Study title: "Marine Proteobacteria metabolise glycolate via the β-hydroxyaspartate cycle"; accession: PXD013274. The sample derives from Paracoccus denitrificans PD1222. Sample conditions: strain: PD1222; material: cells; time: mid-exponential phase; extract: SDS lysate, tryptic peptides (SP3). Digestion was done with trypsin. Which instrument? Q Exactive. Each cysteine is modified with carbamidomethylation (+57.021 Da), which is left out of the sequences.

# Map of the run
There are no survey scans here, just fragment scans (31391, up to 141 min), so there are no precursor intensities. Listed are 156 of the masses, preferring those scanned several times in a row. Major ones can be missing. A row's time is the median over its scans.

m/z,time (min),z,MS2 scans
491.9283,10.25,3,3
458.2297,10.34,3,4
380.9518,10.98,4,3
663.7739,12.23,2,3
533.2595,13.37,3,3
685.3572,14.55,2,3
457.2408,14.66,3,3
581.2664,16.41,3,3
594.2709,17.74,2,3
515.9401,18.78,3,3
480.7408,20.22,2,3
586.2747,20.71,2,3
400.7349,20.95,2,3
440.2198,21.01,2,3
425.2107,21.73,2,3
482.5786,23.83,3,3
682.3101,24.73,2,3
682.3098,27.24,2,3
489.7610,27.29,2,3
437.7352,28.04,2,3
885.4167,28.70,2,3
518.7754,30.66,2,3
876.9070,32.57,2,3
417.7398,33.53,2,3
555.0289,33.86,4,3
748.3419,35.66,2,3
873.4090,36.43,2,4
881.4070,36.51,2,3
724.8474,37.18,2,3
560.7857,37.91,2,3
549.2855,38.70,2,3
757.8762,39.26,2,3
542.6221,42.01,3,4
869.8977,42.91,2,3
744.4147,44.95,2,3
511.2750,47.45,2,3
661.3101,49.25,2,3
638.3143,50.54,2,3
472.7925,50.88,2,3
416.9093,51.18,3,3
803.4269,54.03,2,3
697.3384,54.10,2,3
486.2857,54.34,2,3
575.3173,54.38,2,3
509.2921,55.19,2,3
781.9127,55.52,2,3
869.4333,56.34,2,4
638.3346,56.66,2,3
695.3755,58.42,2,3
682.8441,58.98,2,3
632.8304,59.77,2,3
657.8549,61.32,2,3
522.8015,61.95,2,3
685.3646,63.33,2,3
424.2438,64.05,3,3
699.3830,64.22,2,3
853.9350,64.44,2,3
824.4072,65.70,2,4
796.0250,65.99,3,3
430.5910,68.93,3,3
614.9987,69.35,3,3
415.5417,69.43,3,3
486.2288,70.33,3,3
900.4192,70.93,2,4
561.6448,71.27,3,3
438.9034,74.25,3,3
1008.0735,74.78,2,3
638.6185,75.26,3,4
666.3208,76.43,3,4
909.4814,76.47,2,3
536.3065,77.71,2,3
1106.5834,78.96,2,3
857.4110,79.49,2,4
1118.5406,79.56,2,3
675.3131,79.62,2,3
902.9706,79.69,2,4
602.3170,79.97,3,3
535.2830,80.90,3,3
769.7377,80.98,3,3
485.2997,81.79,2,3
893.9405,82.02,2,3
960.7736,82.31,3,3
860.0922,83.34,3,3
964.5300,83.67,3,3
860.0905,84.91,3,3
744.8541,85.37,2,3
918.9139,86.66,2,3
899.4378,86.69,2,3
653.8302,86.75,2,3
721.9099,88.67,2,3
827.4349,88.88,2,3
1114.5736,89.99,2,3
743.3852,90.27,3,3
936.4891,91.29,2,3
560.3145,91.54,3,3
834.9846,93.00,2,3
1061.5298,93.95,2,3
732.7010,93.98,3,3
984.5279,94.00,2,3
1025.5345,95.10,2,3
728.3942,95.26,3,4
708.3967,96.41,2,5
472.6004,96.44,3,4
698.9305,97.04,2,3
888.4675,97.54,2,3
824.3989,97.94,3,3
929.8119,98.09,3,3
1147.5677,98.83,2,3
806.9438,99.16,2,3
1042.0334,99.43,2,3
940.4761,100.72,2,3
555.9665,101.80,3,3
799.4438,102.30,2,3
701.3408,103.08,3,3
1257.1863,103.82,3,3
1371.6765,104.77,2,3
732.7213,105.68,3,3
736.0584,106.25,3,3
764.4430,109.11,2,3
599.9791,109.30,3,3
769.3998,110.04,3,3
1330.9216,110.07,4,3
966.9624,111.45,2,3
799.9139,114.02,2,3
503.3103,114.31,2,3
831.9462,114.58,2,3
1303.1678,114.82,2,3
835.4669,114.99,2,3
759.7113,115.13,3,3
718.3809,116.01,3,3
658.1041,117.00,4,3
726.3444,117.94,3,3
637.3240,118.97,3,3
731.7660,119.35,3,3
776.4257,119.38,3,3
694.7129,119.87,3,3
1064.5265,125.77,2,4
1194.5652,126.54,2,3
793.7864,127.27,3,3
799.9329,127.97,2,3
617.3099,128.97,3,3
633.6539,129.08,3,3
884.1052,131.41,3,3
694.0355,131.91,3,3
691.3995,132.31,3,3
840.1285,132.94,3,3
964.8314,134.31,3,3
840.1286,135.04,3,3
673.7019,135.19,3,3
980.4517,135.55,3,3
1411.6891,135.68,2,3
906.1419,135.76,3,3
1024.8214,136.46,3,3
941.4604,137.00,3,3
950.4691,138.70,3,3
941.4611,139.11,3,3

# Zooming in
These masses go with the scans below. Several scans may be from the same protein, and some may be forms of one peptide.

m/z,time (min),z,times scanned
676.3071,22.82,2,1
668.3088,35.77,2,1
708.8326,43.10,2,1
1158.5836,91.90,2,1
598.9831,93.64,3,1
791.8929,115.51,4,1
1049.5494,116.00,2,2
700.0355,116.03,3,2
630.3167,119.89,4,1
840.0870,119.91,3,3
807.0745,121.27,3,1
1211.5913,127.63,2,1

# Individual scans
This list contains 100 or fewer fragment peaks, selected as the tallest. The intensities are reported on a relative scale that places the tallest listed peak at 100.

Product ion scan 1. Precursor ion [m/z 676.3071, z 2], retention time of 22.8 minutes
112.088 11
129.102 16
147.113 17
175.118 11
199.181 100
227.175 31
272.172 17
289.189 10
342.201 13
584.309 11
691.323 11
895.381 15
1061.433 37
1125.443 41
Fragment assignments:
147.113	y1 +K
289.189	y3 +AA
691.323	y7
895.381	y9 +GM[+15.9949]
1125.443	y11 +DD
227.175	b2 +IL
342.201	b3 +D
129.102	y1-H2O
1061.433	y11-CH4SO
199.181	a2
Likeliest peptide: ILDDGM[+15.9949]DATDAAK, probability 99%
From: Substrate-binding region of ABC-type glycine betaine transport system (Pden_2285, A1B4D2)

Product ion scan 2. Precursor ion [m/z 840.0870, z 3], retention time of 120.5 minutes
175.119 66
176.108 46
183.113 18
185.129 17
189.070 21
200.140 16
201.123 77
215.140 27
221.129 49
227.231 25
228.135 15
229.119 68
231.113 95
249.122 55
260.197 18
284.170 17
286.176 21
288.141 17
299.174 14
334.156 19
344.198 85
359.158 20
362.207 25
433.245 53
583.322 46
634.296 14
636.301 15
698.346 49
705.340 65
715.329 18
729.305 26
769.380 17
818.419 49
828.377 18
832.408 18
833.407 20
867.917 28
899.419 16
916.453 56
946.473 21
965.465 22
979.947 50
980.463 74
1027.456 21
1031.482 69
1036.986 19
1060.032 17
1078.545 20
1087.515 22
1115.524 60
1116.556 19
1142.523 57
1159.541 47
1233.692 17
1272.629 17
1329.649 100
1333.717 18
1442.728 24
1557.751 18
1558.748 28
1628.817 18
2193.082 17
Fragment assignments:
284.170	y2 +HK
583.322	y5 +LDA
698.346	y6 +D
769.380	y7 +A
916.453	y8 +F
1031.482	y9 +D
1159.541	y10 +Q
1272.629	y11 +I
1329.649	y12 +G
1442.728	y13 +L
1557.751	y14 +D
1628.817	y15 +A
249.122	b2 +FT
362.207	b3 +L
433.245	b4 +A
899.419	y8-NH3
1142.523	y10-NH3
231.113	b2-H2O
344.198	b3-H2O
221.129	a2
183.113	internal-VT-H2O
185.129	internal-LA
201.123	internal-VT
215.140	internal-TL
229.119	internal-DL
286.176	internal-TLA
299.174	internal-GIQ
359.158	internal-TDAA
1558.748	y14 iso1
Likeliest peptide: FTLAVTDAAADLGIQDFADLDAHK, probability 99%
From: Substrate-binding region of ABC-type glycine betaine transport system (Pden_2285, A1B4D2)

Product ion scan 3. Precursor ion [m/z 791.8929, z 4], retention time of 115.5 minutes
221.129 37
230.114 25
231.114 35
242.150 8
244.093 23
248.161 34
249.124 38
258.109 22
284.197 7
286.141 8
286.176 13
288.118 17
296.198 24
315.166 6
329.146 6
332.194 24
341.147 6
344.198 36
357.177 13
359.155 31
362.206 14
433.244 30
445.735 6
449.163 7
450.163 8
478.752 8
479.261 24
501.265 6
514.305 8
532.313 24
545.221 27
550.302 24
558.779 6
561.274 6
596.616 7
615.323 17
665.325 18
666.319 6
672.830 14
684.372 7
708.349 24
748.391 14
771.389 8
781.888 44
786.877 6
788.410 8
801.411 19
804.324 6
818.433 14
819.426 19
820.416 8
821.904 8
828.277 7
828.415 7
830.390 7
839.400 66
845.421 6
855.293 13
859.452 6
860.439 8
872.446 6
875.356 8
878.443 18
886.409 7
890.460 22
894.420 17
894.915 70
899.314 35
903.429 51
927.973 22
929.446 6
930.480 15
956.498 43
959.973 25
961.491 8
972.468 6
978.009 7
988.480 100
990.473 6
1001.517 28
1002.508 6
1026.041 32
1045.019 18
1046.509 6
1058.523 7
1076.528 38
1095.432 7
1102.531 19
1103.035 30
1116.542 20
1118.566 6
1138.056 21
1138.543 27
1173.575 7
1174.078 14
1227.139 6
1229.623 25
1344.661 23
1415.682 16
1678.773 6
Against scan 2, the neutral mass is about 646.30 Da heavier. Shared peaks include scan 2's b2, b3 and b4. Moved by the same mass: scan 2's y2 to 930.480 (y8 here), y5 to 1229.623 (y11 here), y6 to 1344.661 (y12 here), y7 to 1415.682 (y13 here).
Fragment assignments:
332.194	y3 +QGK
479.261	y4 +F
550.302	y5 +A
665.325	y6 +D
930.480	y8 +HK
1001.517	y9 +A
501.265	y9²⁺
1116.542	y10 +D
558.779	y10²⁺
1229.623	y11 +L
615.323	y11²⁺
1344.661	y12 +D
672.830	y12²⁺
1415.682	y13 +A
708.349	y13²⁺
781.888	y14²⁺ +F
839.400	y15²⁺ +D
903.429	y16²⁺ +Q
959.973	y17²⁺ +I
988.480	y18²⁺ +G
1045.019	y19²⁺ +L
1102.531	y20²⁺ +D
1138.056	y21²⁺ +A
1173.575	y22²⁺ +A
249.124	b2 +FT
362.206	b3 +L
433.244	b4 +A
532.313	b5 +V
748.391	b7 +TD
819.426	b8 +A
890.460	b9 +A
961.491	b10 +A
1076.528	b11 +D
315.166	y3-NH3
830.390	y15-H2O²⁺
894.420	y16-H2O²⁺
894.915	y16-NH3²⁺
231.114	b2-H2O
344.198	b3-H2O
514.305	b5-H2O
801.411	b8-H2O
872.446	b9-H2O
1058.523	b11-H2O
221.129	a2
242.150	internal-IQ
244.093	internal-QD
258.109	internal-DAA
284.197	internal-LAV
286.141	internal-DLG
286.176	internal-TLA
288.118	internal-TDA
329.146	internal-DAAA
357.177	internal-IQD
359.155	internal-TDAA
1103.035	y20²⁺ iso1
1174.078	y22²⁺ iso1
Likeliest peptide: FTLAVTDAAADLGIQDFADLDAHKDAFQGK, probability 99%
From: Substrate-binding region of ABC-type glycine betaine transport system (Pden_2285, A1B4D2)

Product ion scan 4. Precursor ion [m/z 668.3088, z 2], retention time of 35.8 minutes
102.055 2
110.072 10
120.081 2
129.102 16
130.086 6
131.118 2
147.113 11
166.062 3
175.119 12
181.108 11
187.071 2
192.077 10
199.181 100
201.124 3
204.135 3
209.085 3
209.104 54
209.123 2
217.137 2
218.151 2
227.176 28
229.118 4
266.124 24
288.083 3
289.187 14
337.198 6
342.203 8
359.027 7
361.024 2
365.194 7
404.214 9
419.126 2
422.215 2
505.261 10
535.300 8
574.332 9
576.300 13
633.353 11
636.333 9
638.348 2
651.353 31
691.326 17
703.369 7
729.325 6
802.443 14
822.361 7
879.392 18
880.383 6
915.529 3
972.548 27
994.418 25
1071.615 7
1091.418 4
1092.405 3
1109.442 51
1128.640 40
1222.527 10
Relative to scan 1, the neutral mass is about 16.00 Da lighter. Recurring here: that scan's b2, b3, y1, y3 and y7. Shifted by that mass: that scan's y9 to 879.392, y11 to 1109.442.
Fragment assignments:
147.113	y1 +K
218.151	y2 +A
289.187	y3 +A
404.214	y4 +D
505.261	y5 +T
576.300	y6 +A
691.326	y7 +D
822.361	y8 +M
879.392	y9 +G
994.418	y10 +D
1109.442	y11 +D
1222.527	y12 +L
227.176	b2 +IL
342.203	b3 +D
129.102	y1-H2O
130.086	y1-NH3
201.124	y2-NH3
199.181	a2
187.071	internal-DA
229.118	internal-LD
288.083	internal-DDG
419.126	internal-DDGM
Likeliest peptide: ILDDGMDATDAAK, probability 99%
From: Substrate-binding region of ABC-type glycine betaine transport system (Pden_2285, A1B4D2)

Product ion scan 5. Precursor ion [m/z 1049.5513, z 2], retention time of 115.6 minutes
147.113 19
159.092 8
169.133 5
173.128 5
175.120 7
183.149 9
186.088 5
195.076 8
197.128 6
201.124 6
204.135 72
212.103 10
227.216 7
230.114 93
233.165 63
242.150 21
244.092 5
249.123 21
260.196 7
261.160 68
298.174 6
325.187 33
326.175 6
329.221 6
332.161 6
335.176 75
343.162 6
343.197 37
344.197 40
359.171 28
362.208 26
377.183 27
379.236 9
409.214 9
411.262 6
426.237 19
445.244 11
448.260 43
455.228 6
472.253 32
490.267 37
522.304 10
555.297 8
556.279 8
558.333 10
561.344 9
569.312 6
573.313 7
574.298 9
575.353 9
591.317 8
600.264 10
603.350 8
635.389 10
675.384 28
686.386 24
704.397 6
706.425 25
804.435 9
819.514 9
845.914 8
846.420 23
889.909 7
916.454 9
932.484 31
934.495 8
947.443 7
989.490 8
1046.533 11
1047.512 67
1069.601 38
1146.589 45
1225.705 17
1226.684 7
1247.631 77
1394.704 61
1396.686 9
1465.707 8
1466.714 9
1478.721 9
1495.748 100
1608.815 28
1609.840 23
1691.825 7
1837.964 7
Fragment assignments:
147.113	y1 +K
204.135	y2 +G
335.176	y3 +M
448.260	y4 +L
561.344	y5 +L
675.384	y6 +N
804.435	y7 +E
932.484	y8 +Q
1047.512	y9 +D
1146.589	y10 +V
1247.631	y11 +T
1394.704	y12 +F
1495.748	y13 +T
1608.815	y14 +L
261.160	b2 +LF
362.208	b3 +T
490.267	b4 +Q
603.350	b5 +L
704.397	b6 +T
1478.721	y13-NH3
344.197	b3-H2O
472.253	b4-H2O
686.386	b6-H2O
934.495	b8-H2O
233.165	a2
575.353	a5
173.128	internal-TV-CO
201.124	internal-TV
212.103	internal-TQ-H2O
230.114	internal-TQ
242.150	internal-QL
244.092	internal-DQ
249.123	internal-FT
325.187	internal-TQL-H2O
343.162	internal-VDQ
343.197	internal-TQL
359.171	internal-FTQ-H2O
377.183	internal-FTQ
Likeliest peptide: LFTQLTFTVDQENLLMGK, probability 99%
From: Substrate-binding region of ABC-type glycine betaine transport system (Pden_2285, A1B4D2)

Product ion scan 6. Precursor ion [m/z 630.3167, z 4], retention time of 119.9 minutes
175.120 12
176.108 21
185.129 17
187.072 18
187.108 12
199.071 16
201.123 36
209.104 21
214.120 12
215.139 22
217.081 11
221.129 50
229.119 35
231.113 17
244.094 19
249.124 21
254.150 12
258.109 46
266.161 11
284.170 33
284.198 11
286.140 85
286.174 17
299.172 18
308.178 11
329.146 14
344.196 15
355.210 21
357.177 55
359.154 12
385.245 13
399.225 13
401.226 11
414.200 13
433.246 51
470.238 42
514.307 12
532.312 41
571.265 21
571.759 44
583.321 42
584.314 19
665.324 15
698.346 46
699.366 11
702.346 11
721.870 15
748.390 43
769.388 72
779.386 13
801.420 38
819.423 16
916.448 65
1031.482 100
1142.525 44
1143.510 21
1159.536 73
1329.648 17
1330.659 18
The same neutral mass as scan 2, in a different charge state. The peaks in common include scan 2's y2, y5, y6, y7, y8, y9, y10 and y12.
Fragment assignments:
284.170	y2 +HK
355.210	y3 +A
470.238	y4 +D
583.321	y5 +L
698.346	y6 +D
769.388	y7 +A
916.448	y8 +F
1031.482	y9 +D
1159.536	y10 +Q
1329.648	y12 +GI
665.324	y12²⁺
721.870	y13²⁺ +L
779.386	y14²⁺ +D
249.124	b2 +FT
433.246	b4 +LA
532.312	b5 +V
748.390	b7 +TD
819.423	b8 +A
266.161	y2-H2O
1142.525	y10-NH3
571.265	y10-H2O²⁺
571.759	y10-NH3²⁺
231.113	b2-H2O
344.196	b3-H2O
514.307	b5-H2O
801.420	b8-H2O
221.129	a2
185.129	internal-LA
187.072	internal-DA
199.071	internal-TD-H2O
201.123	internal-VT
209.104	internal-AH
214.120	internal-AAA
215.139	internal-TL
217.081	internal-TD
229.119	internal-DL
244.094	internal-QD
258.109	internal-DAA
284.198	internal-LAV
286.140	internal-DLG
299.172	internal-GIQ
329.146	internal-DAAA
357.177	internal-IQD
385.245	internal-TLAV
399.225	internal-DLGI
414.200	internal-GIQD
1330.659	y12 iso1
Likeliest peptide: FTLAVTDAAADLGIQDFADLDAHK, probability 99%
From: Substrate-binding region of ABC-type glycine betaine transport system (Pden_2285, A1B4D2)

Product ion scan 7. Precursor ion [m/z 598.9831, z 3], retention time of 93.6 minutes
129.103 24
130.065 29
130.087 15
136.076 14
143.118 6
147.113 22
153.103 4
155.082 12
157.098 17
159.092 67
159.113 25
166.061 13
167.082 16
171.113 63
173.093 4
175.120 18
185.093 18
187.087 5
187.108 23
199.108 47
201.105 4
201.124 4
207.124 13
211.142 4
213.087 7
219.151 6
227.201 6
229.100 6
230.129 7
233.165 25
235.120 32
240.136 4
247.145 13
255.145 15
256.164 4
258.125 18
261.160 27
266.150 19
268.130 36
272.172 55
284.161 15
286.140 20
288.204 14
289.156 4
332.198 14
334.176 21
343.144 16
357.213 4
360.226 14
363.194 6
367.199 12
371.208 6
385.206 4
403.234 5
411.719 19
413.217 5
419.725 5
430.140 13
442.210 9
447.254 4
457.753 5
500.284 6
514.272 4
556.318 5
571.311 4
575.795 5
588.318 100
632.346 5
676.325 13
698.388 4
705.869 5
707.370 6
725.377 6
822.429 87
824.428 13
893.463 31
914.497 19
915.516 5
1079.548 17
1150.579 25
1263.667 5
Fragment assignments:
147.113	y1 +K
360.226	y3 +NV
588.318	y5 +PM
725.377	y6 +H
363.194	y6²⁺
822.429	y7 +P
411.719	y7²⁺
893.463	y8 +A
1079.548	y9 +W
1150.579	y10 +A
575.795	y10²⁺
1263.667	y11 +L
705.869	y12²⁺ +F
199.108	b2 +TP
286.140	b3 +S
385.206	b4 +V
129.103	y1-H2O
130.087	y1-NH3
268.130	b3-H2O
367.199	b4-H2O
514.272	b5-H2O
698.388	b7-H2O
171.113	a2
357.213	a4
157.098	internal-PS-CO
159.113	internal-SV-CO
167.082	internal-PS-H2O
185.093	internal-PS
187.108	internal-SV
201.105	internal-PM-CO
207.124	internal-PH-CO
219.151	internal-VF-CO
229.100	internal-PM
230.129	internal-AW-CO
233.165	internal-FL-CO
235.120	internal-PH
247.145	internal-VF
258.125	internal-AW
261.160	internal-FL
266.150	internal-PSV-H2O
284.161	internal-PSV
332.198	internal-FLA
334.176	internal-SVF
343.144	internal-PMN
371.208	internal-LAW
442.210	internal-PMNV
676.325	internal-PHPMNV
159.092	Imm-W
Likeliest peptide: TPSVFLAWAPHPMNVK, probability 99%
From: Substrate-binding region of ABC-type glycine betaine transport system (Pden_2285, A1B4D2)

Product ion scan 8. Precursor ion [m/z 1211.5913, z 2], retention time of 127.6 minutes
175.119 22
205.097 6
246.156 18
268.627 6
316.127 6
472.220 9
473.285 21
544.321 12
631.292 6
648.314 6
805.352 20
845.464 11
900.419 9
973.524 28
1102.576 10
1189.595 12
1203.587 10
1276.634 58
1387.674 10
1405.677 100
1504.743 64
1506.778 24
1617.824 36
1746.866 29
Fragment assignments:
175.119	y1 +R
246.156	y2 +A
473.285	y4 +QV
544.321	y5 +A
845.464	y8 +GML
973.524	y9 +Q
1102.576	y10 +E
1189.595	y11 +S
1276.634	y12 +S
1405.677	y13 +E
1504.743	y14 +V
1617.824	y15 +L
1746.866	y16 +E
205.097	b2 +FG
805.352	b7
1387.674	y13-H2O
472.220	b5-H2O
900.419	b8-H2O
316.127	internal-WE
Likeliest peptide: FGLGDWELVESSEQGMLAQVAR, probability 99%
From: Substrate-binding region of ABC-type glycine betaine transport system (Pden_2285, A1B4D2)

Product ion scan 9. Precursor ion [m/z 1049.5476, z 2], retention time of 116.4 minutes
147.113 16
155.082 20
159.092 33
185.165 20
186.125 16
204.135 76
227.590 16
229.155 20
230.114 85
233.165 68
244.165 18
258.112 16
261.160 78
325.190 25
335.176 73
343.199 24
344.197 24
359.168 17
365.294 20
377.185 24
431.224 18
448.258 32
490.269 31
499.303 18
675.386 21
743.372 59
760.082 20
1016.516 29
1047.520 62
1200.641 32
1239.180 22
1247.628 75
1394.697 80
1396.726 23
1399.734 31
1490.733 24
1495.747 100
Same precursor as scan 5. Shared peaks include scan 5's y2, y3, y4, y6, y9, y11, y12 and y13.
Fragment assignments:
147.113	y1 +K
204.135	y2 +G
335.176	y3 +M
448.258	y4 +L
675.386	y6 +NL
1047.520	y9 +DQE
1247.628	y11 +TV
1394.697	y12 +F
1495.747	y13 +T
261.160	b2 +LF
490.269	b4 +TQ
186.125	y2-H2O
344.197	b3-H2O
233.165	a2
230.114	internal-TQ
325.190	internal-TQL-H2O
343.199	internal-TQL
377.185	internal-FTQ
Likeliest peptide: LFTQLTFTVDQENLLMGK, probability 99%
From: Substrate-binding region of ABC-type glycine betaine transport system (Pden_2285, A1B4D2)

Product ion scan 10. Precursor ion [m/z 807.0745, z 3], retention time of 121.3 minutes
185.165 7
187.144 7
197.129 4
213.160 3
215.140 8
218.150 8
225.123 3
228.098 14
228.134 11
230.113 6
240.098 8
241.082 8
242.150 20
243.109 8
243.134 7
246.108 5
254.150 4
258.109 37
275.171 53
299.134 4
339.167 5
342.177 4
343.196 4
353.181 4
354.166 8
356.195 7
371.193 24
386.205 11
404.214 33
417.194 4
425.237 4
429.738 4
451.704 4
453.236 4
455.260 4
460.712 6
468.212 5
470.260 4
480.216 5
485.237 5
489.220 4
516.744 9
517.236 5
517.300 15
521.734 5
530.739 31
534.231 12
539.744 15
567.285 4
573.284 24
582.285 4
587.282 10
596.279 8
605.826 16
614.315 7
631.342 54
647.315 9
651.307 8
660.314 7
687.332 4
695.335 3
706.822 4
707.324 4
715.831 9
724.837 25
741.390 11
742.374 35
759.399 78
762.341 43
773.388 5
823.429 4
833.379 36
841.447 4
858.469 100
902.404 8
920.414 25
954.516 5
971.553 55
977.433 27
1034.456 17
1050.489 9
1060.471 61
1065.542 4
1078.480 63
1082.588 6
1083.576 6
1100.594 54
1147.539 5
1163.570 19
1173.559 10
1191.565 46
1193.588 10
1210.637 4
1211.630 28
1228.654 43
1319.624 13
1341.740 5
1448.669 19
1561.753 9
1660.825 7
Fragment assignments:
218.150	y2 +AK
275.171	y3 +G
404.214	y4 +E
517.300	y5 +L
631.342	y6 +N
759.399	y7 +Q
858.469	y8 +V
429.738	y8²⁺
971.553	y9 +L
1100.594	y10 +E
1228.654	y11 +Q
1341.740	y12 +I
534.231	b4
647.315	b5 +L
762.341	b6 +D
833.379	b7 +A
417.194	b7²⁺
920.414	b8 +S
460.712	b8²⁺
977.433	b9 +G
489.220	b9²⁺
1078.480	b10 +T
539.744	b10²⁺
1191.565	b11 +I
1319.624	b12 +Q
660.314	b12²⁺
1448.669	b13 +E
724.837	b13²⁺
1561.753	b14 +L
1660.825	b15 +V
386.205	y4-H2O
614.315	y6-NH3
741.390	y7-H2O
742.374	y7-NH3
841.447	y8-NH3
1082.588	y10-H2O
1083.576	y10-NH3
1210.637	y11-H2O
1211.630	y11-NH3
605.826	y11-H2O²⁺
902.404	b8-H2O
451.704	b8-H2O²⁺
480.216	b9-H2O²⁺
1060.471	b10-H2O
530.739	b10-H2O²⁺
1173.559	b11-H2O
587.282	b11-H2O²⁺
651.307	b12-H2O²⁺
715.831	b13-H2O²⁺
1050.489	a10
1163.570	a11
185.165	internal-LV-CO
187.144	internal-TI-CO
197.129	internal-TI-H2O
213.160	internal-LV
215.140	internal-TI
225.123	internal-EL-H2O
228.098	internal-SGT-H2O
228.134	internal-VQ
230.113	internal-QE-CO
240.098	internal-QE-H2O
242.150	internal-IQ
243.109	internal-QN
243.134	internal-EL
246.108	internal-SGT
258.109	internal-QE
342.177	internal-VQN
343.196	internal-TIQ
353.181	internal-IQE-H2O
356.195	internal-QNL
371.193	internal-IQE
455.260	internal-LVQN
470.260	internal-QELV
485.237	internal-QNLE
Likeliest peptide: FRDDLDASGTIQELVQNLEGAK, probability 99%
From: Substrate-binding region of ABC-type glycine betaine transport system (Pden_2285, A1B4D2)

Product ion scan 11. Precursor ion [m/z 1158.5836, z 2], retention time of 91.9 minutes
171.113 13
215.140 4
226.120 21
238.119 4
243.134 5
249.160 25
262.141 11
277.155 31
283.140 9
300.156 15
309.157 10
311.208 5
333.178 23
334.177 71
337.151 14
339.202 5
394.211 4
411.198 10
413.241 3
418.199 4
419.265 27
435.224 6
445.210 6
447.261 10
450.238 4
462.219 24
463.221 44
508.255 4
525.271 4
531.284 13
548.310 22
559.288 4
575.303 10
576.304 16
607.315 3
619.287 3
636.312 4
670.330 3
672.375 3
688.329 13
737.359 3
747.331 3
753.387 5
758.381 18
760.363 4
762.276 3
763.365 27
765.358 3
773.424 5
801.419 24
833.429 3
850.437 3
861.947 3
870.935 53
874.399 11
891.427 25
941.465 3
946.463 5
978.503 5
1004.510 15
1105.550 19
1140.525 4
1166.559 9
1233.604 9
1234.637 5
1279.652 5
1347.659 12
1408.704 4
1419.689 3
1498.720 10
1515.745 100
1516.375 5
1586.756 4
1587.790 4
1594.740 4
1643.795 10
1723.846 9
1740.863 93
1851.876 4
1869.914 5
Fragment assignments:
262.141	y2 +DK
333.178	y3 +A
462.219	y4 +E
575.303	y5 +I
763.365	y7 +GM
891.427	y8 +Q
1004.510	y9 +I
1105.550	y10 +T
1233.604	y11 +Q
1347.659	y12 +N
1515.745	y14 +PA
758.381	y14²⁺
1643.795	y16 +GA
1740.863	y17 +P
870.935	y17²⁺
1869.914	y18 +E
277.155	b2 +IY
334.177	b3 +G
447.261	b4 +I
576.304	b5 +E
801.419	b8 +PGA
688.329	y6-H2O
874.399	y8-NH3
1498.720	y14-NH3
1851.876	y18-H2O
1408.704	b14-NH3
1723.846	b17-H2O
249.160	a2
419.265	a4
548.310	a5
773.424	a8
171.113	internal-GI
215.140	internal-TI
226.120	internal-PGA
243.134	internal-IE
283.140	internal-PAN
300.156	internal-GIE
394.211	internal-PGAPA
411.198	internal-PANQ
445.210	internal-MIEA
463.221	internal-YGIE
508.255	internal-PGAPAN
Likeliest peptide: IYGIEPGAPANQTIQGMIEADK, probability 99%
From: Substrate-binding region of ABC-type glycine betaine transport system (Pden_2285, A1B4D2)

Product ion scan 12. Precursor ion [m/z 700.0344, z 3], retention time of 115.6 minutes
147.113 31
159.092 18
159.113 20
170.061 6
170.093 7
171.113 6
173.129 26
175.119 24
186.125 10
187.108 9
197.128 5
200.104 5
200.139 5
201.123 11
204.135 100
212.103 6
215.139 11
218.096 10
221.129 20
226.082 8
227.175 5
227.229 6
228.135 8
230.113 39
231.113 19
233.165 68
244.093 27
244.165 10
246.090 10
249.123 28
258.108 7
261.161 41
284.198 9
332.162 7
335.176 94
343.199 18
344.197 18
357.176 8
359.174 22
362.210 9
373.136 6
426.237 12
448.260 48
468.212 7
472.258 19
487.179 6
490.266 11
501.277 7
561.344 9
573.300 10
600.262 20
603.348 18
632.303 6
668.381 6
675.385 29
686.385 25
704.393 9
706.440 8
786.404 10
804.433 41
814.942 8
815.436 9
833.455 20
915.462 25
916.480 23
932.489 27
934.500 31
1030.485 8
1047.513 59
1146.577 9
Same neutral mass as scan 9, in a different charge state. Shared peaks include that scan's b2, b4, y1, y2, y3, y4, y6 and y9.
Fragment assignments:
147.113	y1 +K
204.135	y2 +G
335.176	y3 +M
448.260	y4 +L
561.344	y5 +L
675.385	y6 +N
804.433	y7 +E
932.489	y8 +Q
1047.513	y9 +D
1146.577	y10 +V
261.161	b2 +LF
362.210	b3 +T
490.266	b4 +Q
603.348	b5 +L
704.393	b6 +T
186.125	y2-H2O
187.108	y2-NH3
915.462	y8-NH3
1030.485	y9-NH3
344.197	b3-H2O
472.258	b4-H2O
686.385	b6-H2O
833.455	b7-H2O
934.500	b8-H2O
233.165	a2
173.129	internal-TV-CO
197.128	internal-LT-H2O
200.139	internal-NL-CO
201.123	internal-TV
212.103	internal-TQ-H2O
215.139	internal-LT
221.129	internal-FT-CO
227.175	internal-LL
228.135	internal-NL
230.113	internal-TQ
231.113	internal-FT-H2O
244.093	internal-DQ
249.123	internal-FT
258.108	internal-QE
343.199	internal-TQL
357.176	internal-ENL
373.136	internal-DQE
487.179	internal-DQEN
Likeliest peptide: LFTQLTFTVDQENLLMGK, probability 99%
From: Substrate-binding region of ABC-type glycine betaine transport system (Pden_2285, A1B4D2)

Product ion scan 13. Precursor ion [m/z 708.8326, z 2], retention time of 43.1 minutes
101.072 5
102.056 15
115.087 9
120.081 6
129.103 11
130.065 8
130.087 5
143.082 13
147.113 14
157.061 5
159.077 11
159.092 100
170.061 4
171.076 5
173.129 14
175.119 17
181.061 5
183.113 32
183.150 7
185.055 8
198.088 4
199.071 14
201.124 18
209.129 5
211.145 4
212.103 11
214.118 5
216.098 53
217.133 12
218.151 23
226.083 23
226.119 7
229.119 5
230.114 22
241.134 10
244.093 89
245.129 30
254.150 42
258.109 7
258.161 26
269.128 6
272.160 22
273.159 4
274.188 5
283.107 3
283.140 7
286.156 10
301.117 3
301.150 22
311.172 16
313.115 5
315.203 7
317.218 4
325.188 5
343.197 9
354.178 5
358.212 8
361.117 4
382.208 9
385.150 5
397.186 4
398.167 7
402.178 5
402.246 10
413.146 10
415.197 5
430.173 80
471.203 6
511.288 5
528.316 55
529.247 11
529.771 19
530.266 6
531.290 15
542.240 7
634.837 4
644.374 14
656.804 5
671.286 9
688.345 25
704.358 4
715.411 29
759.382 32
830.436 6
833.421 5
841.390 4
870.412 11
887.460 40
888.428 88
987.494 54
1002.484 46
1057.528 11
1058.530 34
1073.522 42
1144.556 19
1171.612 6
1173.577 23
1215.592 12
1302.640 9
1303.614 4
Fragment assignments:
147.113	y1 +K
218.151	y2 +A
317.218	y3 +V
528.316	y5 +PN
688.345	y6 +C
759.382	y7 +A
888.428	y8 +E
987.494	y9 +V
1173.577	y10 +W
244.093	b2 +NE
430.173	b3 +W
529.247	b4 +V
129.103	y1-H2O
130.087	y1-NH3
201.124	y2-NH3
511.288	y5-NH3
870.412	y8-H2O
226.083	b2-H2O
413.146	b3-NH3
216.098	a2
402.178	a3
212.103	internal-PN
214.118	internal-NV
229.119	internal-VE
258.161	internal-WV-CO
286.156	internal-WV
311.172	internal-PNV
361.117	internal-EAC
382.208	internal-PNVA
397.186	internal-EWV-H2O
415.197	internal-EWV
471.203	internal-CPNV
102.056	Imm-E
159.092	Imm-W
Likeliest peptide: NEWVEACPNVAK, probability 99%
From: Substrate-binding region of ABC-type glycine betaine transport system (Pden_2285, A1B4D2)
Apparently also in the isolation window: ISAAADGDALEQVR, 2+, precursor 708.36. Ions: y1 175.119, b3 272.160, y2 274.188, b4 343.197, y3 402.246, y4 531.290, y5 644.374, y6 715.411, y7 830.436, y8 887.460, y9 1002.484, y10 1073.522, y11 1144.556, y12 1215.592

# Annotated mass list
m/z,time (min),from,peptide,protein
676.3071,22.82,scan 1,ILDDGM[+15.9949]DATDAAK,Substrate-binding region of ABC-type glycine betaine transport system (A1B4D2)
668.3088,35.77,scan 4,ILDDGMDATDAAK,Substrate-binding region of ABC-type glycine betaine transport system (A1B4D2)
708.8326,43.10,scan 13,NEWVEACPNVAK,Substrate-binding region of ABC-type glycine betaine transport system (A1B4D2)
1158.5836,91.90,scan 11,IYGIEPGAPANQTIQGMIEADK,Substrate-binding region of ABC-type glycine betaine transport system (A1B4D2)
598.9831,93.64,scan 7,TPSVFLAWAPHPMNVK,Substrate-binding region of ABC-type glycine betaine transport system (A1B4D2)
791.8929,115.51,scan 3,FTLAVTDAAADLGIQDFADLDAHKDAFQGK,Substrate-binding region of ABC-type glycine betaine transport system (A1B4D2)
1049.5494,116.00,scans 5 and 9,LFTQLTFTVDQENLLMGK,Substrate-binding region of ABC-type glycine betaine transport system (A1B4D2)
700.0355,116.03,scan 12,LFTQLTFTVDQENLLMGK,Substrate-binding region of ABC-type glycine betaine transport system (A1B4D2)
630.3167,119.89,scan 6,FTLAVTDAAADLGIQDFADLDAHK,Substrate-binding region of ABC-type glycine betaine transport system (A1B4D2)
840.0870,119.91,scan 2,FTLAVTDAAADLGIQDFADLDAHK,Substrate-binding region of ABC-type glycine betaine transport system (A1B4D2)
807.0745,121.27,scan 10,FRDDLDASGTIQELVQNLEGAK,Substrate-binding region of ABC-type glycine betaine transport system (A1B4D2)
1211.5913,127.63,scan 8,FGLGDWELVESSEQGMLAQVAR,Substrate-binding region of ABC-type glycine betaine transport system (A1B4D2)

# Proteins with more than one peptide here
- Scans 1, 2, 3, 4, 5, 6, 7, 8, 9, 10, 11, 12 and 13: 9 peptides of Substrate-binding region of ABC-type glycine betaine transport system (Pden_2285, A1B4D2). These scans cover residues 91-186, 192-207 and 235-277 of its 311 residues.